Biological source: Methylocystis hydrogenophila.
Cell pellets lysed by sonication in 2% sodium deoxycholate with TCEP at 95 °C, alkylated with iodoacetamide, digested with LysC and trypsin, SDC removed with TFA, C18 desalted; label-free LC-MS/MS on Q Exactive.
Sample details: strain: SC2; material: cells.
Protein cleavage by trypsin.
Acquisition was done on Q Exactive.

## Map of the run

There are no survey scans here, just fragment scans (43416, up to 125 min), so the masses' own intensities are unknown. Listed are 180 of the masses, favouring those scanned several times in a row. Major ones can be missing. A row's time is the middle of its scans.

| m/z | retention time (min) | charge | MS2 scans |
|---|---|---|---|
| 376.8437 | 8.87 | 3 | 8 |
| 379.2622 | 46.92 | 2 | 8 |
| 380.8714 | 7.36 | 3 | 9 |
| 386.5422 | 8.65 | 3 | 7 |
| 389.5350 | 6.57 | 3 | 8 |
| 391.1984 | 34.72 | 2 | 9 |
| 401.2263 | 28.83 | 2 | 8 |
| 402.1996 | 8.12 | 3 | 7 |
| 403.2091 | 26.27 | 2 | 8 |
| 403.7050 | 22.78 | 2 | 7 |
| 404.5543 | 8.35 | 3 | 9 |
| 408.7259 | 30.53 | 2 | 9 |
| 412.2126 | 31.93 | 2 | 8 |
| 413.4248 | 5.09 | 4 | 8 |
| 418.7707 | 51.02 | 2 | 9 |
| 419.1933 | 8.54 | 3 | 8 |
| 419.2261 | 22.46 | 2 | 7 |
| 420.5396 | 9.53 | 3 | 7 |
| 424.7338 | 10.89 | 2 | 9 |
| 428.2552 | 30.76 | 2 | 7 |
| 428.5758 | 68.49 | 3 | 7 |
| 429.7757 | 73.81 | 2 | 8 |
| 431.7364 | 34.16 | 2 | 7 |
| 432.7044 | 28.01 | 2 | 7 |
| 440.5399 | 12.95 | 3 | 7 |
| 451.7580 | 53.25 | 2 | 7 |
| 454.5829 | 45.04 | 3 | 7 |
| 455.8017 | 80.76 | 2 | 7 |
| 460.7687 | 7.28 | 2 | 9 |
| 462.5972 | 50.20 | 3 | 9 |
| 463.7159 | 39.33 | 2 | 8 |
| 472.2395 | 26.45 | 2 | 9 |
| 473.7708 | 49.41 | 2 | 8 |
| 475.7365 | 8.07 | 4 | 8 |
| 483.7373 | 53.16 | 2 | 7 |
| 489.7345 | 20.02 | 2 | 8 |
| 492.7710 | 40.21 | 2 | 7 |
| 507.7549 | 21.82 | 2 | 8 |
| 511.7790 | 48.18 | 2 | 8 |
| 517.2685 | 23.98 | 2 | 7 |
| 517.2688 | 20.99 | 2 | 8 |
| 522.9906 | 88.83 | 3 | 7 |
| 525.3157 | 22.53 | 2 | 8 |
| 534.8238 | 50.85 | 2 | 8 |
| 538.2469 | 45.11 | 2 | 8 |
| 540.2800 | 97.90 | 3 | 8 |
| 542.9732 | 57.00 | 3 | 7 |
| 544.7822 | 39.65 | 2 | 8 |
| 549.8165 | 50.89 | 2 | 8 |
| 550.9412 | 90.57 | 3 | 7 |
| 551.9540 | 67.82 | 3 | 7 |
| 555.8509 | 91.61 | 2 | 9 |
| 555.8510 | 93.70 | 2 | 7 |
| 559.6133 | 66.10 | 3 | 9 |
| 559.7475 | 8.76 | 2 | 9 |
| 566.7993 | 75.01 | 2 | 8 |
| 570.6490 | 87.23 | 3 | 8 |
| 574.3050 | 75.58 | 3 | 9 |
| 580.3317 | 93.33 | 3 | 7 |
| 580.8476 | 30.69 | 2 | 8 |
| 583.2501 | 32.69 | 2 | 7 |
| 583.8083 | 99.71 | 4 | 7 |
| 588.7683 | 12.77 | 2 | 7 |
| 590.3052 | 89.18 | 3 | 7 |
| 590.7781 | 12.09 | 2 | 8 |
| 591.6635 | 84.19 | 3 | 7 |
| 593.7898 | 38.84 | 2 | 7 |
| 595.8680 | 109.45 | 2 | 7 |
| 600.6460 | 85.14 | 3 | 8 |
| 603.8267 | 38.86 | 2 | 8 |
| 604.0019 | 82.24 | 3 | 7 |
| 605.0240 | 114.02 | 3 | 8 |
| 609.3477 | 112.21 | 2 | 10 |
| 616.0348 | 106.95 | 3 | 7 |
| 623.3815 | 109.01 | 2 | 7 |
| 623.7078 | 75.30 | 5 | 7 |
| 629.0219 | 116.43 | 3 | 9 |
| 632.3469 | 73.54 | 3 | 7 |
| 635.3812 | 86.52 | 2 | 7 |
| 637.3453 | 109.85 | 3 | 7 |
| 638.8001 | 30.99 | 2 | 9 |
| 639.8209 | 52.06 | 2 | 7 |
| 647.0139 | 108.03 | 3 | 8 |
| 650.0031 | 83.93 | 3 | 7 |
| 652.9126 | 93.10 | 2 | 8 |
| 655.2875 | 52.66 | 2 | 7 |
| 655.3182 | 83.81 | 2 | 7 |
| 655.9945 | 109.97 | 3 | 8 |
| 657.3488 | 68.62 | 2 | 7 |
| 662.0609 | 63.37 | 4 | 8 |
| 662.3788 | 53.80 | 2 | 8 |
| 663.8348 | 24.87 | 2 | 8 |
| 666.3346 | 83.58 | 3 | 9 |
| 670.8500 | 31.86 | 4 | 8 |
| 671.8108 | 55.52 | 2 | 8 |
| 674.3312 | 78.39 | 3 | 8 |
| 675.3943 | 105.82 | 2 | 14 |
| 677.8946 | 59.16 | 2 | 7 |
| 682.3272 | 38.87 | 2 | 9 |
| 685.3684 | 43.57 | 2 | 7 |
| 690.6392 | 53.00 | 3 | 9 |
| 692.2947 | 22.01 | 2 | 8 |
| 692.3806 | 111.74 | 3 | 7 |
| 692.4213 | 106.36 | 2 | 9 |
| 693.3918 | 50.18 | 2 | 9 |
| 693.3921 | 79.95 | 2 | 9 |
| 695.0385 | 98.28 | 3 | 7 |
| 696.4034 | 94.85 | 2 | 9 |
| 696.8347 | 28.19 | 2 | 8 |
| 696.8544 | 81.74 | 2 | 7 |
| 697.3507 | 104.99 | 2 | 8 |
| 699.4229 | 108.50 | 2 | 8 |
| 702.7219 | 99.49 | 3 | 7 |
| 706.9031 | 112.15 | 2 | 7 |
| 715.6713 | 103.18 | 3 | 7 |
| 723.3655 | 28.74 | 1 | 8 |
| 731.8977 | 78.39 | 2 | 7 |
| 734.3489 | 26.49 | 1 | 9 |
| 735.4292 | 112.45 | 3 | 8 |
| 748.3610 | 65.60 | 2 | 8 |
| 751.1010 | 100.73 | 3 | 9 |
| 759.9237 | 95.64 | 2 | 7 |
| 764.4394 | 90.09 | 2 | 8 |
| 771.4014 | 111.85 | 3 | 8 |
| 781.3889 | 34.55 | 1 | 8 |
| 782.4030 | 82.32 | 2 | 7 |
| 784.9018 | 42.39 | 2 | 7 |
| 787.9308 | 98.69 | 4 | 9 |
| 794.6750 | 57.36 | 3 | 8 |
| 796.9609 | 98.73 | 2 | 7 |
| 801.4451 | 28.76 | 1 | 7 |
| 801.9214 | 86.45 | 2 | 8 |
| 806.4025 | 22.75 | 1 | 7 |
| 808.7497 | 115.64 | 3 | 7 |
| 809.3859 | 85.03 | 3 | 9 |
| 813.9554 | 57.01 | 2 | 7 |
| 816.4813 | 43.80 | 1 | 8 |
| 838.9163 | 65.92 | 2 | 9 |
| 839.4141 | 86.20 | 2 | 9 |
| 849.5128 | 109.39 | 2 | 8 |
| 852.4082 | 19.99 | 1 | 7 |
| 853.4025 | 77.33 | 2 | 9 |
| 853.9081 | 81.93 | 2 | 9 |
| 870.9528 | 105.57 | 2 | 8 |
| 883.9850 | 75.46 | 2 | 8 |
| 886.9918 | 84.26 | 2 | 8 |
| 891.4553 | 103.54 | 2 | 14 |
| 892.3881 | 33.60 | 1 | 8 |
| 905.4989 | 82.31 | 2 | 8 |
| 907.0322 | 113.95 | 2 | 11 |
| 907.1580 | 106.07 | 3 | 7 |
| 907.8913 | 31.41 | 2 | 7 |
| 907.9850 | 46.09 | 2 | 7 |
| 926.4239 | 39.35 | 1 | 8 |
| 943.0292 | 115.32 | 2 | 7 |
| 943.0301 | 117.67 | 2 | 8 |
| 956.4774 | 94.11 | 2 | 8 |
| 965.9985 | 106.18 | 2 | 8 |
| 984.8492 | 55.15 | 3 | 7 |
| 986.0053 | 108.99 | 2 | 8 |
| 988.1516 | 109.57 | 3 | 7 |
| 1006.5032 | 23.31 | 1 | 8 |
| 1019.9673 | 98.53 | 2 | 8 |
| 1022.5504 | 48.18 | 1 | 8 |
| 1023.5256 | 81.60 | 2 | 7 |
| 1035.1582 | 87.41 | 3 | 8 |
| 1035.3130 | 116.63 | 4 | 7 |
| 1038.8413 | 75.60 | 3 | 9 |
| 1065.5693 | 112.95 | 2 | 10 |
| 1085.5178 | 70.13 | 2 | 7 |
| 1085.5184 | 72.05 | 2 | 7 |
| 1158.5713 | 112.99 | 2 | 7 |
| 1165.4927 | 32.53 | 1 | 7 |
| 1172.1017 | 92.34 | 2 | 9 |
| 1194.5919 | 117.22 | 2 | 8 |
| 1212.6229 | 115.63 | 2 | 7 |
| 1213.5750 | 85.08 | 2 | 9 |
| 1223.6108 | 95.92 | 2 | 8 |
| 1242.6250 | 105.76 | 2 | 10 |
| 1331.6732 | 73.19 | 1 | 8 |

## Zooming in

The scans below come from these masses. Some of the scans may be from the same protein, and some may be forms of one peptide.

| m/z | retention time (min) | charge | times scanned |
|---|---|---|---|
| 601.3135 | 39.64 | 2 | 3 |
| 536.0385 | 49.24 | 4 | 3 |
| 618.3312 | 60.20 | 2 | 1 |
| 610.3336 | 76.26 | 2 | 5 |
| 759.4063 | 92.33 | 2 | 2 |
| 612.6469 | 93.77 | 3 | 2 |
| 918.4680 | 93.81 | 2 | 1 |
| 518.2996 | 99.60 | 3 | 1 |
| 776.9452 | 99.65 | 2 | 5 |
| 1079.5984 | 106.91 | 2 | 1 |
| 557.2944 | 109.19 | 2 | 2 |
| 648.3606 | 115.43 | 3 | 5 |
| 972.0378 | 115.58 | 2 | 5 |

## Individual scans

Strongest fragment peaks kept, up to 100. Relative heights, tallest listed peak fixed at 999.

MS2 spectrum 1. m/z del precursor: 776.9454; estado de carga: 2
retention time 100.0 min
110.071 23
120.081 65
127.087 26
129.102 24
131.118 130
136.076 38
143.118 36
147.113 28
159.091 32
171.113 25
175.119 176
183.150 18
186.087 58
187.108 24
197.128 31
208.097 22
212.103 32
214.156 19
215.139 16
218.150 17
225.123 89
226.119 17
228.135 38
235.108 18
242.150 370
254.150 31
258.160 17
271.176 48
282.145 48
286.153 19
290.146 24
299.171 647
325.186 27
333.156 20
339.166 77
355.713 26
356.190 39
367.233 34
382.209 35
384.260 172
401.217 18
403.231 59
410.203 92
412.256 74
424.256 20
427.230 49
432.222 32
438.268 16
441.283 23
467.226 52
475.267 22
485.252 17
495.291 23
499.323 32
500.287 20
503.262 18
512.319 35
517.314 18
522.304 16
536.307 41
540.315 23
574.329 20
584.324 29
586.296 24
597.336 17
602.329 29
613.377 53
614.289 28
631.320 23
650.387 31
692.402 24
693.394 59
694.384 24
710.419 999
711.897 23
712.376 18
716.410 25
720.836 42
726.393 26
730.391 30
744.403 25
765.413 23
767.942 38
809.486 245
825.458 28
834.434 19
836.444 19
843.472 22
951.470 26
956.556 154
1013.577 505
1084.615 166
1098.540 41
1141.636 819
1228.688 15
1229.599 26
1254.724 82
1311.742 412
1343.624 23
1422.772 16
Fragment assignments: y1 = 175.119; y2 = 290.146; y3 = 403.231; y6 = 710.419; y7 = 809.486; y8 = 956.556; y9 = 1013.577; y10 = 1084.615; y11 = 1141.636; y12 = 1254.724; y13 = 1311.742; b2 = 242.150; b3 = 299.171; b4 = 412.256; b6 = 540.315; b7 = 597.336; b8 = 744.403; b9 = 843.472; y6-H2O = 692.402; y6-NH3 = 693.394; y14-NH3 = 1422.772; y14-NH3(2+) = 711.897; b2-NH3 = 225.123; b3-NH3 = 282.145; b6-H2O = 522.304; b8-H2O = 726.393; b9-H2O = 825.458; a2 = 214.156; a3 = 271.176; a4 = 384.260; a6 = 512.319; a8 = 716.410; p-H2O(2+) = 767.942; int GI-CO = 143.118; int GI = 171.113; int QG = 186.087; int VP = 197.128; int GIG = 228.135; int GAGF = 333.156; int QGIG = 356.190; int GFVP = 401.217; int PPILD = 536.307; immonium F = 120.081
Match: IQGIGAGFVPPILDR
Confidence: 99%
Lower-ranked matches: n/a
Source protein: cysteine synthase (cysK, A0A3G8M5J6, Methylocystis rosea)

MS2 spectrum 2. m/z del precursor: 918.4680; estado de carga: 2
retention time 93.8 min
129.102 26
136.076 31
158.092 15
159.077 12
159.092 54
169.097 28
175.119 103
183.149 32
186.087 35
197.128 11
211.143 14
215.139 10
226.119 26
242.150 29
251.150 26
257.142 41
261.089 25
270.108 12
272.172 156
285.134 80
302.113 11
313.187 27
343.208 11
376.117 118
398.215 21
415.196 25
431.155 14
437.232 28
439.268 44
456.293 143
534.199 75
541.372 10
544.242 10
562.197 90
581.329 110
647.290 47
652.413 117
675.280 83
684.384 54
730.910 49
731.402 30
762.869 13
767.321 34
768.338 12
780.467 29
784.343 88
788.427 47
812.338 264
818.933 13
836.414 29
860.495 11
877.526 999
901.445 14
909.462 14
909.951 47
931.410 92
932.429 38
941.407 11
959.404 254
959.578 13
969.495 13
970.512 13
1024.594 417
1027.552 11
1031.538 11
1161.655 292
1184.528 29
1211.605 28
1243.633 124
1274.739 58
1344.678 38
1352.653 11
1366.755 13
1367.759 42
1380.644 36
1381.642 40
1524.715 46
Fragment assignments: y1 = 175.119; y4 = 456.293; y6 = 652.413; y7 = 780.467; y8 = 877.526; y8(2+) = 439.268; y9 = 1024.594; y10 = 1161.655; y10(2+) = 581.329; y11 = 1274.739; y12(2+) = 730.910; y13(2+) = 788.427; b2 = 261.089; b3 = 376.117; b4 = 562.197; b5 = 675.280; b6 = 812.338; b7 = 959.404; b9 = 1184.528; b11 = 1380.644; y1-NH3 = 158.092; y8-NH3 = 860.495; b7-H2O = 941.407; a4 = 534.199; a5 = 647.290; a6 = 784.343; a7 = 931.410; a11 = 1352.653; p-H2O(2+) = 909.462; p-NH3(2+) = 909.951; int PA = 169.097; int PV = 197.128; int PQ = 226.119; int LH = 251.150; int HF-CO = 257.142; int HF = 285.134; int DW = 302.113; int DWL = 415.196; int EDW = 431.155; int WLH = 437.232; int EDWL = 544.242; immonium W = 159.092; b11 M+1 = 1381.642
Match: MEDWLHFPQPVPAIR
Confidence: 99%
Lower-ranked matches: n/a
Source protein: Heme A synthase (ctaA, A0A3G8M4G9, Methylocystis rosea)

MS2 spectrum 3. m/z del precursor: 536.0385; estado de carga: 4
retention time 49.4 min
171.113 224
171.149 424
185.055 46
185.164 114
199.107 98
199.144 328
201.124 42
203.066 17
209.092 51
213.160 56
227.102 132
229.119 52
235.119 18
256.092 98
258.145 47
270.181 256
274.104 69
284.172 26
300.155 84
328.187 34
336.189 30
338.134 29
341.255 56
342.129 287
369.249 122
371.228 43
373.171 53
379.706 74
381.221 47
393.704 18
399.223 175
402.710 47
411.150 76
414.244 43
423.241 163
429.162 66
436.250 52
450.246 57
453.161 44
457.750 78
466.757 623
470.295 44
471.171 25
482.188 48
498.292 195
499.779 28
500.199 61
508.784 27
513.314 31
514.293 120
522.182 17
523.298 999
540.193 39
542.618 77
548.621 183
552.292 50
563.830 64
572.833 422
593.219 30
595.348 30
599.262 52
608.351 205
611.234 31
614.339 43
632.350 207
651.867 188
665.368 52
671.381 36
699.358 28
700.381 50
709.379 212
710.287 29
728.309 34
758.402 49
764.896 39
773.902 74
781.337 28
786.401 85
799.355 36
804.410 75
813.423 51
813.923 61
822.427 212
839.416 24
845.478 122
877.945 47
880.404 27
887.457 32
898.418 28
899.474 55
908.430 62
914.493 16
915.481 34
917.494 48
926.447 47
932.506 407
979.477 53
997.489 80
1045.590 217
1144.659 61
Fragment assignments: y2 = 284.172; y3 = 381.221; y6 = 632.350; y8 = 845.478; y8(2+) = 423.241; y9 = 932.506; y9(2+) = 466.757; y10 = 1045.590; y10(2+) = 523.298; y11 = 1144.659; y11(2+) = 572.833; y12(2+) = 608.351; y13(2+) = 651.867; y14(2+) = 709.379; y15(2+) = 773.902; y16(2+) = 822.427; y16(3+) = 548.621; b2 = 199.144; b3 = 270.181; b4 = 369.249; b5 = 498.292; b6 = 595.348; b8 = 839.416; b9 = 926.447; b10 = 997.489; y9-H2O = 914.493; y9-NH3 = 915.481; y9-H2O(2+) = 457.750; y10-H2O(2+) = 514.293; y11-H2O(2+) = 563.830; y14-H2O(2+) = 700.381; y15-H2O(2+) = 764.896; y16-H2O(2+) = 813.423; y17-H2O(2+) = 877.945; b9-H2O = 908.430; b10-H2O = 979.477; a2 = 171.149; a4 = 341.255; a5 = 470.295; int VA = 171.113; int DS-H2O = 185.055; int VL-CO = 185.164; int EP-CO = 199.107; int LS = 201.124; int DS = 203.066; int EP-H2O = 209.092; int VL = 213.160; int EP = 227.102; int VE = 229.119; int PH = 235.119; int DSA-H2O = 256.092; int SAV = 258.145; int DSA = 274.104; int AVE = 300.155; int PED = 342.129; int SAVL = 371.228; int DSAV = 373.171; int VAVE = 399.223; int LSGR = 414.244; int PEDS = 429.162; int EPED = 471.171; int PEDSA = 500.199; y16-H2O(2+) M+1 = 813.923
Match: VVAVEPEDSAVLSGRPPGPHK
Confidence: 99%
Lower-ranked matches: n/a
Source protein: cysteine synthase (cysK, A0A3G8M5J6, Methylocystis rosea)

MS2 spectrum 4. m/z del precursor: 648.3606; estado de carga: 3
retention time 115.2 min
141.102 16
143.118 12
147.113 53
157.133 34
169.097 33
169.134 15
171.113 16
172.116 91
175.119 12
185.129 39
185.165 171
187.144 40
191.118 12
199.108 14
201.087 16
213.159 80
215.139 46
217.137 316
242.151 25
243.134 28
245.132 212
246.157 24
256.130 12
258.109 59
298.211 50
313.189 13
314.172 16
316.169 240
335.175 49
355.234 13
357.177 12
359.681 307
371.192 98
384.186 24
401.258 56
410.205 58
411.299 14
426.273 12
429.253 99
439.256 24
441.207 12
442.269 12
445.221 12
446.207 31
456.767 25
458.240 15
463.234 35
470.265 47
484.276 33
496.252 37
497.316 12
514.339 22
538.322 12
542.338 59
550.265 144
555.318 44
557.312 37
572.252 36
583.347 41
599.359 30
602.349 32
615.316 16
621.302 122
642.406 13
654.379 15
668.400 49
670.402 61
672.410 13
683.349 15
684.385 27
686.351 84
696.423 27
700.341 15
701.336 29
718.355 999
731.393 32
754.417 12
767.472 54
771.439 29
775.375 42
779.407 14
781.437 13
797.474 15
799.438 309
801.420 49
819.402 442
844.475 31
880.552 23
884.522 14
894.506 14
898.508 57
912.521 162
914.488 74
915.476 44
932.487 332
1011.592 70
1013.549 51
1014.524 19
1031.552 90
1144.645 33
Fragment assignments: y1 = 147.113; y3 = 335.175; y4 = 463.234; y5 = 550.265; y6 = 621.302; y7 = 718.355; y7(2+) = 359.681; y8 = 819.402; y8(2+) = 410.205; y9 = 932.487; y10 = 1031.552; y11 = 1144.645; b2 = 245.132; b3 = 316.169; b4 = 429.253; b5 = 542.338; b6 = 599.359; b7 = 670.402; b8 = 799.438; b9 = 912.521; b10 = 1011.592; y4-H2O = 445.221; y4-NH3 = 446.207; y7-H2O = 700.341; y10-H2O = 1013.549; y10-NH3 = 1014.524; b9-H2O = 894.506; a2 = 217.137; a4 = 401.258; a5 = 514.339; a8 = 771.439; a9 = 884.522; int PA-CO = 141.102; int LG-CO = 143.118; int LA-CO = 157.133; int PA = 169.097; int LG = 171.113; int LA = 185.129; int LV-CO = 185.165; int LT-CO = 187.144; int TP = 199.108; int AE = 201.087; int LV = 213.159; int LT = 215.139; int LGA = 242.151; int EL = 243.134; int PAS = 256.130; int GAE = 258.109; int LAL = 298.211; int AEL = 314.172; int ALLG = 355.234; int TPAS = 357.177; int LGAE = 371.192; int PASQ = 384.186; int LALL = 411.299; int PASQG = 441.207; int PASQGM = 572.252
Match: MLALLGAELVLTPASQGMK
Confidence: 99%
Lower-ranked matches: n/a
Source protein: cysteine synthase (cysK, A0A3G8M5J6, Methylocystis rosea)

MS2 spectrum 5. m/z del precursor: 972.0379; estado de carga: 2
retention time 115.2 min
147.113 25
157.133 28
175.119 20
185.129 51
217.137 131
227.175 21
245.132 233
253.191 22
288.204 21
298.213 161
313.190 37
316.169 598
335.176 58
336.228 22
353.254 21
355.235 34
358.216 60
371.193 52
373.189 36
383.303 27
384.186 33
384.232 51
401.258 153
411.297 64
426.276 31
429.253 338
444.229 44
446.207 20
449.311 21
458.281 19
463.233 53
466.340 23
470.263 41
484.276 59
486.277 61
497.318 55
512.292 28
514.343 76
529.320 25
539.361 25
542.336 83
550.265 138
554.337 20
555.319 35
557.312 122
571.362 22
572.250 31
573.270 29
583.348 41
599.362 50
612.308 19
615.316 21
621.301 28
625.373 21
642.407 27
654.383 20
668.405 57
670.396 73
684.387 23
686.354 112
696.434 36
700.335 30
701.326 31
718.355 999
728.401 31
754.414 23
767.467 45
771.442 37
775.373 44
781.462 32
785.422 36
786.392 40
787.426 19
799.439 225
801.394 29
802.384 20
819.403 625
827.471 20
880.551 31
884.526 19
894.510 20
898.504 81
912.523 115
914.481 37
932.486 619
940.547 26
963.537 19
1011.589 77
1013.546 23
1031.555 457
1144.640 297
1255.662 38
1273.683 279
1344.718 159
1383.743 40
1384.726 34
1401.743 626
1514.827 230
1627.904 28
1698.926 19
Same neutral mass as scan 4, at another charge and at about the same time. Shared peaks include that scan's y4, y5, y6, y7, y8, y9, y10 and y11.
Fragment assignments: y1 = 147.113; y3 = 335.176; y4 = 463.233; y5 = 550.265; y6 = 621.301; y7 = 718.355; y8 = 819.403; y9 = 932.486; y10 = 1031.555; y11 = 1144.640; y12 = 1273.683; y13 = 1344.718; y14 = 1401.743; y15 = 1514.827; y16 = 1627.904; b2 = 245.132; b3 = 316.169; b4 = 429.253; b5 = 542.336; b6 = 599.362; b7 = 670.396; b8 = 799.439; b9 = 912.523; b10 = 1011.589; y4-NH3 = 446.207; y7-NH3 = 701.326; y8-H2O = 801.394; y8-NH3 = 802.384; y9-H2O = 914.481; y10-H2O = 1013.546; y12-H2O = 1255.662; y14-H2O = 1383.743; y14-NH3 = 1384.726; b9-H2O = 894.510; a2 = 217.137; a4 = 401.258; a5 = 514.343; a6 = 571.362; a8 = 771.442; a9 = 884.526; int LA-CO = 157.133; int LA = 185.129; int LL = 227.175; int LAL = 298.213; int ALLG = 355.235; int LGAE = 371.193; int PASQ = 384.186; int LALL = 411.297; int PASQGM = 572.250
Match: MLALLGAELVLTPASQGMK
Confidence: 99%
Lower-ranked matches: n/a
Source protein: cysteine synthase (cysK, A0A3G8M5J6, Methylocystis rosea)

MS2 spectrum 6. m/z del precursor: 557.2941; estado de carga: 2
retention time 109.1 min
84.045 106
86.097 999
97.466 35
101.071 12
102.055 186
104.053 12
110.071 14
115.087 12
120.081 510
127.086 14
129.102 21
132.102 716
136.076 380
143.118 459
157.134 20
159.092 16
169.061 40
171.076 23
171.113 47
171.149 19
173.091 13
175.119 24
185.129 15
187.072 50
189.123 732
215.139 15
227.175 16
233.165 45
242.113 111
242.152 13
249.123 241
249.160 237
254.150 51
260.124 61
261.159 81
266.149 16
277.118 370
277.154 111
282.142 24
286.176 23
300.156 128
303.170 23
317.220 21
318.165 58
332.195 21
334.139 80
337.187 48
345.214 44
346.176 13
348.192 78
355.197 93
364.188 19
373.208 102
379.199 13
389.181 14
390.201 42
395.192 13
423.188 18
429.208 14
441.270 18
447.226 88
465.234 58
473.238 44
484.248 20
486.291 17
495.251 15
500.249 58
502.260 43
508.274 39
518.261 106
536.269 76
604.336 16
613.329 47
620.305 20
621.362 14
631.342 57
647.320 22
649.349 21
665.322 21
Fragment assignments: y1 = 132.102; y2 = 189.123; y3 = 318.165; b2 = 277.154; b3 = 364.188; b4 = 465.234; b5 = 536.269; b6 = 649.349; y2-H2O = 171.113; y3-H2O = 300.156; b3-H2O = 346.176; b4-H2O = 447.226; b5-H2O = 518.261; b6-H2O = 631.342; a2 = 249.160; a5 = 508.274; a6 = 621.362; int AL-CO = 157.134; int EG-H2O = 169.061; int TA = 173.091; int AL = 185.129; int EG = 187.072; int LF-CO = 233.165; int STA-H2O = 242.113; int FE-CO = 249.123; int STA = 260.124; int LF = 261.159; int FE = 277.118; int TAL = 286.176; int ALF = 332.195; int FEG = 334.139; int LSTA = 373.208; int LFE = 390.201; immonium E-H2O = 84.045; immonium L/I = 86.097; immonium E = 102.055; immonium F = 120.081; immonium Y = 136.076
Match: YLSTALFEGL
Confidence: 99%
Lower-ranked matches: n/a
Source protein: cysteine synthase (cysK, A0A3G8M5J6, Methylocystis rosea)

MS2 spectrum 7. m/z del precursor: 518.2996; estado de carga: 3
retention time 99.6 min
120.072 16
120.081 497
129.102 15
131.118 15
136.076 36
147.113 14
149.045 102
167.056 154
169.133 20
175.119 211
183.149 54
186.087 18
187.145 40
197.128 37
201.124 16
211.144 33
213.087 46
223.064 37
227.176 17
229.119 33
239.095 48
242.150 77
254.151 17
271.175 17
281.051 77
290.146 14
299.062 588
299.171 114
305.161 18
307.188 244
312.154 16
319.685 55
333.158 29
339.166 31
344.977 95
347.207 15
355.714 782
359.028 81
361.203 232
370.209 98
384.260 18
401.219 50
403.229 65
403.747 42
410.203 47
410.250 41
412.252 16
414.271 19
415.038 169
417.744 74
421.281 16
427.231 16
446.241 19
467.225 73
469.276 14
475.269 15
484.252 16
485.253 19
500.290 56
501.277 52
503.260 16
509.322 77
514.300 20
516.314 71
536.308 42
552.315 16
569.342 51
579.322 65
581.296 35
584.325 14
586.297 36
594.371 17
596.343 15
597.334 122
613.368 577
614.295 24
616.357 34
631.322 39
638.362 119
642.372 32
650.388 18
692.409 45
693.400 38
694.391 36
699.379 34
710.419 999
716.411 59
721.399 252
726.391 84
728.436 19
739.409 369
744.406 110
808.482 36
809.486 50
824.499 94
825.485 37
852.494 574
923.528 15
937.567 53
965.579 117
The same neutral mass as scan 1, at another charge and at about the same time. The peaks in common include that scan's b4, b7, b8, y1, y2, y3, y6 and y7.
Fragment assignments: y1 = 175.119; y2 = 290.146; y3 = 403.229; y4 = 516.314; y5 = 613.368; y5(2+) = 307.188; y6 = 710.419; y6(2+) = 355.714; y7 = 809.486; b2 = 242.150; b3 = 299.171; b4 = 412.252; b5 = 469.276; b7 = 597.334; b8 = 744.406; y5-NH3 = 596.343; y6-H2O = 692.409; y6-NH3 = 693.400; b7-H2O = 579.322; b8-H2O = 726.391; a3 = 271.175; a4 = 384.260; a7 = 569.342; a8 = 716.411; int VP-CO = 169.133; int PI-CO = 183.149; int QG = 186.087; int VP = 197.128; int LD-CO = 201.124; int PI = 211.144; int IL = 227.176; int LD = 229.119; int GAGF = 333.158; int GFVP = 401.219; int PPIL = 421.281; int PPILD = 536.308; immonium F = 120.081
Match: IQGIGAGFVPPILDR
Confidence: 99%
Lower-ranked matches: n/a
Source protein: cysteine synthase (cysK, A0A3G8M5J6, Methylocystis rosea)

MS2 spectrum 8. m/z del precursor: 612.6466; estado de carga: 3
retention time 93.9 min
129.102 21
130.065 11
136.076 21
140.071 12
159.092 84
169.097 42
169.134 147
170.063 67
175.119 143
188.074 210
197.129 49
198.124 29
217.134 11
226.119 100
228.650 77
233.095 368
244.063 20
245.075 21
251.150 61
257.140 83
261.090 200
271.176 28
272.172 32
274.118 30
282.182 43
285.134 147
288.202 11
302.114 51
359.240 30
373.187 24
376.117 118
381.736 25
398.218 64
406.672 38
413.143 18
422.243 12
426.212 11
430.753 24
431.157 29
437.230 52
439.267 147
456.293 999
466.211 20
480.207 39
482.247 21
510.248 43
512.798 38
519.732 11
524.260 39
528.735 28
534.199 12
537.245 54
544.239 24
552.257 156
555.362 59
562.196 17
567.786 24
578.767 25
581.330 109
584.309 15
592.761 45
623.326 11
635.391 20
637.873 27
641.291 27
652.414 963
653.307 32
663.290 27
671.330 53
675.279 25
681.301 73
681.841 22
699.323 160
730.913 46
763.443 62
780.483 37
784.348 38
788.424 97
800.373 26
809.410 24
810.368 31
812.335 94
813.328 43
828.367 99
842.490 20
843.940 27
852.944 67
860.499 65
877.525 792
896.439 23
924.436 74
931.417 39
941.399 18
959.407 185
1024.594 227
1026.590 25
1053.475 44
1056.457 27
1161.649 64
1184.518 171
Same neutral mass as scan 2, in a different charge state and at about the same time. Shared peaks include scan 2's y6, y8, y8(2+), y9, y10, y10(2+), y12(2+) and y13(2+).
Fragment assignments: y1 = 175.119; y2 = 288.202; y3 = 359.240; y4 = 456.293; y4(2+) = 228.650; y5 = 555.362; y6 = 652.414; y8 = 877.525; y8(2+) = 439.267; y9 = 1024.594; y9(2+) = 512.798; y10 = 1161.649; y10(2+) = 581.330; y11(2+) = 637.873; y12(2+) = 730.913; y13(2+) = 788.424; y14(2+) = 852.944; b2 = 261.090; b3 = 376.117; b4 = 562.196; b5 = 675.279; b6 = 812.335; b6(2+) = 406.672; b7 = 959.407; b7(2+) = 480.207; b8 = 1056.457; b8(2+) = 528.735; b9 = 1184.518; b9(2+) = 592.761; b10(2+) = 641.291; y2-NH3 = 271.176; y6-NH3 = 635.391; y7-NH3 = 763.443; y8-NH3 = 860.499; y8-NH3(2+) = 430.753; y14-H2O(2+) = 843.940; b7-H2O = 941.399; b8-H2O(2+) = 519.732; a2 = 233.095; a4 = 534.199; a6 = 784.348; a7 = 931.417; int PA = 169.097; int PV-CO = 169.134; int PV = 197.129; int PQ-CO = 198.124; int PQ = 226.119; int ED = 245.075; int LH = 251.150; int HF-CO = 257.140; int DW-CO = 274.118; int PAI = 282.182; int HF = 285.134; int DW = 302.114; int FPQ = 373.187; int LHF = 398.218; int EDW-H2O = 413.143; int PQPV = 422.243; int EDW = 431.157; int WLH = 437.230; int HFPQ = 510.248; int EDWL = 544.239; int DWLH = 552.257; immonium W = 159.092
Match: MEDWLHFPQPVPAIR
Confidence: 99%
Lower-ranked matches: n/a
Source protein: Heme A synthase (ctaA, A0A3G8M4G9, Methylocystis rosea)

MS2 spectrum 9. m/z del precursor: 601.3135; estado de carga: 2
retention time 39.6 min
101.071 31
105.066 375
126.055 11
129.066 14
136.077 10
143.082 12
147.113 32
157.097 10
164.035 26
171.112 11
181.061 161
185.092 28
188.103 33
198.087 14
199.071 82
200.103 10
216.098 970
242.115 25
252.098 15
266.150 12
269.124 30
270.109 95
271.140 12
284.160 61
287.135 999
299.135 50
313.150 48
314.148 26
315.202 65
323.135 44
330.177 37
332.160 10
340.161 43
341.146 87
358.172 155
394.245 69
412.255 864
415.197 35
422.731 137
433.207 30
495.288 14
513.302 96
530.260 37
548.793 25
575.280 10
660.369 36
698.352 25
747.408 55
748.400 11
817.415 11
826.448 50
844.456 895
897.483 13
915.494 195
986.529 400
Fragment assignments: y1 = 147.113; y3 = 315.202; y4 = 412.255; y5 = 513.302; y6 = 660.369; y7 = 747.408; y8 = 844.456; y8(2+) = 422.731; y9 = 915.494; y10 = 986.529; b2 = 216.098; b3 = 287.135; b4 = 358.172; y4-H2O = 394.245; y5-H2O = 495.288; y8-H2O = 826.448; y9-H2O = 897.483; y11-H2O(2+) = 548.793; b2-H2O = 198.087; b2-NH3 = 199.071; b3-H2O = 269.124; b3-NH3 = 270.109; b4-H2O = 340.161; b4-NH3 = 341.146; a2 = 188.103; a4 = 330.177; int AA = 143.082; int PS-CO = 157.097; int PS = 185.092; int QA = 200.103; int PPA = 266.150; int QAA = 271.140; int PSF-H2O = 314.148; int PSF = 332.160; int PSFT = 433.207; int PSFTP = 530.260; immonium Q = 101.071
Match: SQAAPSFTPPAK
Confidence: 99%
Lower-ranked matches: n/a
Source protein: cysteine synthase (cysK, A0A3G8M5J6, Methylocystis rosea)

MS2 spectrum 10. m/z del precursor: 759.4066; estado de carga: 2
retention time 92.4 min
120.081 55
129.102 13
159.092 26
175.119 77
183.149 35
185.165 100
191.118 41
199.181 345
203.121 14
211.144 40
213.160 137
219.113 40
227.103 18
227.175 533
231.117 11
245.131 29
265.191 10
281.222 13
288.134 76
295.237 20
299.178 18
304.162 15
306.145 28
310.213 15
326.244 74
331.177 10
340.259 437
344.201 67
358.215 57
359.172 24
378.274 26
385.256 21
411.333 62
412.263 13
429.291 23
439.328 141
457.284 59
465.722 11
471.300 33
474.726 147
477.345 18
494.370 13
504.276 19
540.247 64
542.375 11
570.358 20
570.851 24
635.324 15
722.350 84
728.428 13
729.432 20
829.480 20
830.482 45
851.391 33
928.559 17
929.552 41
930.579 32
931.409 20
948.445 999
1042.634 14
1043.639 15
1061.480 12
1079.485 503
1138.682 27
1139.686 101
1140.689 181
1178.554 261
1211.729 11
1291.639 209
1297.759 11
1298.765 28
Fragment assignments: y1 = 175.119; y2 = 304.162; y4 = 504.276; y5 = 635.324; y6 = 722.350; y7 = 851.391; y8 = 948.445; y8(2+) = 474.726; y9 = 1079.485; y9(2+) = 540.247; y10 = 1178.554; y11 = 1291.639; b2 = 227.175; b3 = 340.259; b4 = 439.328; y8-H2O(2+) = 465.722; y9-H2O = 1061.480; a2 = 199.181; a4 = 411.333; int LV-CO = 185.165; int VM-CO = 203.121; int LV = 213.160; int PE = 227.103; int VM = 231.117; int ILV = 326.244; int LVM = 344.201; int ILVM = 457.284
Match: LILVMPESMSIER
Confidence: 65%
Lower-ranked matches: LILVMPESMSLER (35%)
Source protein: a variant or close relative of cysteine synthase (cysK, A0A3G8M5J6, Methylocystis rosea)

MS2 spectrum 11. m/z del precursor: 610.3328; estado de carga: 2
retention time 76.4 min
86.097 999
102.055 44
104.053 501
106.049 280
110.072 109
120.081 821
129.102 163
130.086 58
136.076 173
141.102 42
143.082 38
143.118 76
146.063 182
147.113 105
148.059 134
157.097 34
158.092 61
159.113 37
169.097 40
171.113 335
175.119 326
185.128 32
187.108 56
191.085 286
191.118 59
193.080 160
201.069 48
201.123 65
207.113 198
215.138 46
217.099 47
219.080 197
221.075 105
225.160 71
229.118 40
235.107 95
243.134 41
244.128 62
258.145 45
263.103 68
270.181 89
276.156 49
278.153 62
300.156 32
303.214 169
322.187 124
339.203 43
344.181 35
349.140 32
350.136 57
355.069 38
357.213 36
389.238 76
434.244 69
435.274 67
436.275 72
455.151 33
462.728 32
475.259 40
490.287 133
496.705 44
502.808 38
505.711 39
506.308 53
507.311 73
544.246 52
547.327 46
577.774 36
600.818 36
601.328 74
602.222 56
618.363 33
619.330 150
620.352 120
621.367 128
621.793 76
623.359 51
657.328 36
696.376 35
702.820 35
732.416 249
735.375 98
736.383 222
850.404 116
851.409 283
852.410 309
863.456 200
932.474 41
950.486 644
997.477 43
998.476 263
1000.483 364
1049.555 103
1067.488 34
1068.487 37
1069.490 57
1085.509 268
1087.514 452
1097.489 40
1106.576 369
Fragment assignments: y1 = 147.113; y2 = 276.156; y3 = 389.238; y5 = 619.330; y6 = 732.416; y7 = 863.456; y8 = 950.486; y9 = 1049.555; y10 = 1106.576; b2 = 171.113; b3 = 270.181; b4 = 357.213; y1-H2O = 129.102; y1-NH3 = 130.086; y2-H2O = 258.145; y8-H2O = 932.474; b4-H2O = 339.203; a2 = 143.118; int GVS = 244.128; int IE[Methyl]S = 344.181; immonium L/I = 86.097; immonium E = 102.055; immonium M = 104.053
Match: IGVSMIE[Methyl]SLEK
Confidence: 30%
Lower-ranked matches: n/a
Source protein: cysteine synthase (cysK, A0A3G8M5J6, Methylocystis rosea), if the peptide is right

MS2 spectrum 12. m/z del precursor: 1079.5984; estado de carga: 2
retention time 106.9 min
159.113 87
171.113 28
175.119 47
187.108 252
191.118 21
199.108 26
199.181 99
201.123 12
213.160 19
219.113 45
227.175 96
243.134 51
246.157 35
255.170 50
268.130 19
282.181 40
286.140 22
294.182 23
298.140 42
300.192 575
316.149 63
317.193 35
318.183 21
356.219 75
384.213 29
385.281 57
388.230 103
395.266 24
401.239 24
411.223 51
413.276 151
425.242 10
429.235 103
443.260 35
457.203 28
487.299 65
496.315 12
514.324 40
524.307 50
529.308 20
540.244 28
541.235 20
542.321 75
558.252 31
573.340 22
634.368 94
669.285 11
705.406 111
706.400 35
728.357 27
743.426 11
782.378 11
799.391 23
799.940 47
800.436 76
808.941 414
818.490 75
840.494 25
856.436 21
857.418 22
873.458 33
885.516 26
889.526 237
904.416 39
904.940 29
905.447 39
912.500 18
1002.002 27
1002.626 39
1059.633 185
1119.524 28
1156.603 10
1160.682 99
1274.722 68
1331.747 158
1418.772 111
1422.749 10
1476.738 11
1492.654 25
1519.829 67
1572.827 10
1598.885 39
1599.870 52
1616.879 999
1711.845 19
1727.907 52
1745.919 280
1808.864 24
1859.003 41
Fragment assignments: y1 = 175.119; y2 = 246.157; y3 = 317.193; y4 = 388.230; y5 = 487.299; y6 = 634.368; y7 = 705.406; y8 = 818.490; y9 = 889.526; y11 = 1059.633; y12 = 1160.682; y13 = 1274.722; y14 = 1331.747; y15 = 1418.772; y16 = 1519.829; y17 = 1616.879; y17(2+) = 808.941; y18 = 1745.919; y18(2+) = 873.458; y19 = 1859.003; b2 = 187.108; b3 = 300.192; b4 = 413.276; b5 = 542.321; y17-H2O(2+) = 799.940; y17-NH3(2+) = 800.436; y18-H2O = 1727.907; b3-H2O = 282.181; b4-H2O = 395.266; b5-H2O = 524.307; a2 = 159.113; a4 = 385.281; a5 = 514.324; int GI = 171.113; int AF-CO = 191.118; int PT = 199.108; int LI-CO = 199.181; int VL = 213.160; int AF = 219.113; int LI = 227.175; int IE = 243.134; int PTS-H2O = 268.130; int PTS = 286.140; int AFV = 318.183; int LIE = 356.219; int PTSGN = 457.203; int PTSGNT = 558.252
Match: SVLIEPTSGNTGIALAFVAAAR
Confidence: 99%
Lower-ranked matches: n/a
Source protein: a variant or close relative of cysteine synthase (cysK, A0A3G8M5J6, Methylocystis rosea)

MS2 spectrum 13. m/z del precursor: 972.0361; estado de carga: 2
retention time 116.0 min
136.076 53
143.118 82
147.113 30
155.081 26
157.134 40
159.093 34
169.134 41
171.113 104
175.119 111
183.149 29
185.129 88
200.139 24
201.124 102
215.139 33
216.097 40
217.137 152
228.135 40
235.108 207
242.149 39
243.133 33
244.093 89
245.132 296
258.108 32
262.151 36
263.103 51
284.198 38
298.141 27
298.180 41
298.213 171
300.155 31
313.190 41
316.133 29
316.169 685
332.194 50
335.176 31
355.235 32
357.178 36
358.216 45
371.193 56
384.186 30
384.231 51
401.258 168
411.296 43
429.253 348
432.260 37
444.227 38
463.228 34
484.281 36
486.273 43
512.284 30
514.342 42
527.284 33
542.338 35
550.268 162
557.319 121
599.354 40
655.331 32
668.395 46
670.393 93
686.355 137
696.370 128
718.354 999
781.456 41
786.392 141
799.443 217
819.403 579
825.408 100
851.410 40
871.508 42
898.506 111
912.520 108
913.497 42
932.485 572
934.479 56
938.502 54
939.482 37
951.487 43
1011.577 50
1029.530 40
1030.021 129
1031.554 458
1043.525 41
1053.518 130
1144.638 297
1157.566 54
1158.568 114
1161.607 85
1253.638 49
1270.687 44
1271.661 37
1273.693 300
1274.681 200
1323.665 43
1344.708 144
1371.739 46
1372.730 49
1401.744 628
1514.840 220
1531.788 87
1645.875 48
The same neutral mass as scan 4, in a different charge state. Shared peaks include that scan's y3, y4, y5, y7, y8, y9, y10 and y11.
Fragment assignments: y1 = 147.113; y3 = 335.176; y4 = 463.228; y5 = 550.268; y7 = 718.354; y8 = 819.403; y9 = 932.485; y10 = 1031.554; y11 = 1144.638; y12 = 1273.693; y13 = 1344.708; y14 = 1401.744; y15 = 1514.840; b2 = 245.132; b3 = 316.169; b4 = 429.253; b5 = 542.338; b6 = 599.354; b7 = 670.393; b8 = 799.443; b9 = 912.520; b10 = 1011.577; a2 = 217.137; a4 = 401.258; a5 = 514.342; int LG-CO = 143.118; int LA-CO = 157.134; int LG = 171.113; int LA = 185.129; int LT = 215.139; int SQ = 216.097; int LGA = 242.149; int EL = 243.133; int GAE = 258.108; int LLG = 284.198; int LAL = 298.213; int ALLG = 355.235; int TPAS = 357.178; int LGAE = 371.193; int PASQ = 384.186; int LALL = 411.296
Match: MLALLGAELVLTPASQGMK
Confidence: 99%
Lower-ranked matches: n/a
Source protein: cysteine synthase (cysK, A0A3G8M5J6, Methylocystis rosea)

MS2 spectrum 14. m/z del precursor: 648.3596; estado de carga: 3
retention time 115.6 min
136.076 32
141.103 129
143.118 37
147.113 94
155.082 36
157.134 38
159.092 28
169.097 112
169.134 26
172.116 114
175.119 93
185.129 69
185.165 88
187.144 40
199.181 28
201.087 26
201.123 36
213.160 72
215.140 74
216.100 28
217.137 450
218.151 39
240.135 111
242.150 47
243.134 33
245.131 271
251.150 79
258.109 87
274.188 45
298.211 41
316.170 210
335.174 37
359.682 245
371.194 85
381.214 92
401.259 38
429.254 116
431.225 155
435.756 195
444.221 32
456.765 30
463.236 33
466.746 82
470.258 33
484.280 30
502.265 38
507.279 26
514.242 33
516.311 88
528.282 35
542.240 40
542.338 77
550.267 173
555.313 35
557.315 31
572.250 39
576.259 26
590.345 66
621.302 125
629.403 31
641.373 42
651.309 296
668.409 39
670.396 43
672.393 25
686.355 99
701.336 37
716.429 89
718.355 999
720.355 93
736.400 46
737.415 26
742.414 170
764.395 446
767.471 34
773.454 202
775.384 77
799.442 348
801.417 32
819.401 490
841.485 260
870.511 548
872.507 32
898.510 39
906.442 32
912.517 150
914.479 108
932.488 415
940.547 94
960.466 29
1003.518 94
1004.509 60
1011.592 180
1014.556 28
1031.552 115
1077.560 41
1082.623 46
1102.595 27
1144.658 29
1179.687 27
Fragment assignments: nothing assigned
Match: not identified

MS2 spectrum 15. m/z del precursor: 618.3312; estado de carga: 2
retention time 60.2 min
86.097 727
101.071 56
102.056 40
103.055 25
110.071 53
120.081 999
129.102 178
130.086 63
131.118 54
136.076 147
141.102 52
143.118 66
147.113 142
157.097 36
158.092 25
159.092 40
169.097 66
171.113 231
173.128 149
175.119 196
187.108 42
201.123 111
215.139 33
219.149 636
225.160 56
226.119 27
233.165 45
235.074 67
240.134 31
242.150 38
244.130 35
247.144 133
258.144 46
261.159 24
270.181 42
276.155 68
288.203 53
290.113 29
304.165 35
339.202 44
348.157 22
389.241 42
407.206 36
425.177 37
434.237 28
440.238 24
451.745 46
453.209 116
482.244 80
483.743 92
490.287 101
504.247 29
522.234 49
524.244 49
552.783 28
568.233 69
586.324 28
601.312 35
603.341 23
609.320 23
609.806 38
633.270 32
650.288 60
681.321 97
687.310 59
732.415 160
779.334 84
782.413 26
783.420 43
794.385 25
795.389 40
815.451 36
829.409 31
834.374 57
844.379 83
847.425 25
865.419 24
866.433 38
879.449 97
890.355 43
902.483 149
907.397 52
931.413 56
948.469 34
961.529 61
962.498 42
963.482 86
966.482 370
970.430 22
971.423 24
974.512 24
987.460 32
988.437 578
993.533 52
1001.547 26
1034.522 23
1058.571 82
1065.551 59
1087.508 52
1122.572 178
Fragment assignments: y1 = 147.113; y2 = 276.155; y3 = 389.241; y6 = 732.415; y7 = 879.449; y8 = 966.482; y8(2+) = 483.743; y9 = 1065.551; y10 = 1122.572; b2 = 171.113; b3 = 270.181; b5 = 504.247; b8 = 847.425; y1-H2O = 129.102; y1-NH3 = 130.086; y2-H2O = 258.144; y7-CH4SO = 815.451; y8-CH4SO = 902.483; y8-H2O = 948.469; y8-CH4SO(2+) = 451.745; y9-CH4SO = 1001.547; y10-CH4SO = 1058.571; y10-H2O(2+) = 552.783; b4-H2O = 339.202; b8-CH4SO = 783.420; b8-H2O = 829.409; a2 = 143.118; p-H2O(2+) = 609.320; int GVS-H2O = 226.119; int GVS = 244.130; int SM[Oxidation]I = 348.157; immonium L/I = 86.097; immonium E = 102.056
Match: IGVSM[Oxidation]IE[Methyl]SLEK
Confidence: 45%
Lower-ranked matches: n/a
Source protein: cysteine synthase (cysK, A0A3G8M5J6, Methylocystis rosea), if the peptide is right

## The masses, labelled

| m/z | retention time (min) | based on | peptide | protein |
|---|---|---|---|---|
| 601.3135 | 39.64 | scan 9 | SQAAPSFTPPAK | cysK |
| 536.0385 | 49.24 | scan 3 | VVAVEPEDSAVLSGRPPGPHK | cysK |
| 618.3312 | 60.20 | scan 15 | IGVSM[Oxidation]IE[Methyl]SLEK (only a guess) | cysK, if the peptide is right |
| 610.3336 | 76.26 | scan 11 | IGVSMIE[Methyl]SLEK (only a guess) | cysK, if the peptide is right |
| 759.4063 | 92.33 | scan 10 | LILVMPESMSIER (I or L uncertain) | a variant or close relative of cysK |
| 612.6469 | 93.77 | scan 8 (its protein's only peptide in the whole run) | MEDWLHFPQPVPAIR | ctaA (rests on one peptide) |
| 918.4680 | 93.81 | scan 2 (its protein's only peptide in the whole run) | MEDWLHFPQPVPAIR | ctaA (rests on one peptide) |
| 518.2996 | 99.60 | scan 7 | IQGIGAGFVPPILDR | cysK |
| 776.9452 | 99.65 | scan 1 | IQGIGAGFVPPILDR | cysK |
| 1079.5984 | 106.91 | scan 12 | SVLIEPTSGNTGIALAFVAAAR | a variant or close relative of cysK |
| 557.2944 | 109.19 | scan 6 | YLSTALFEGL | cysK |
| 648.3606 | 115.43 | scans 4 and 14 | MLALLGAELVLTPASQGMK | cysK |
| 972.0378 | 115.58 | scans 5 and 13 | MLALLGAELVLTPASQGMK | cysK |

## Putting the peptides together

- Scans 1, 3, 4, 5, 6, 7, 9, 10, 12 and 13: 7 peptides of cysteine synthase (cysK, A0A3G8M5J6, Methylocystis rosea) or of its close relatives. Scans 11 and 15 may belong here too.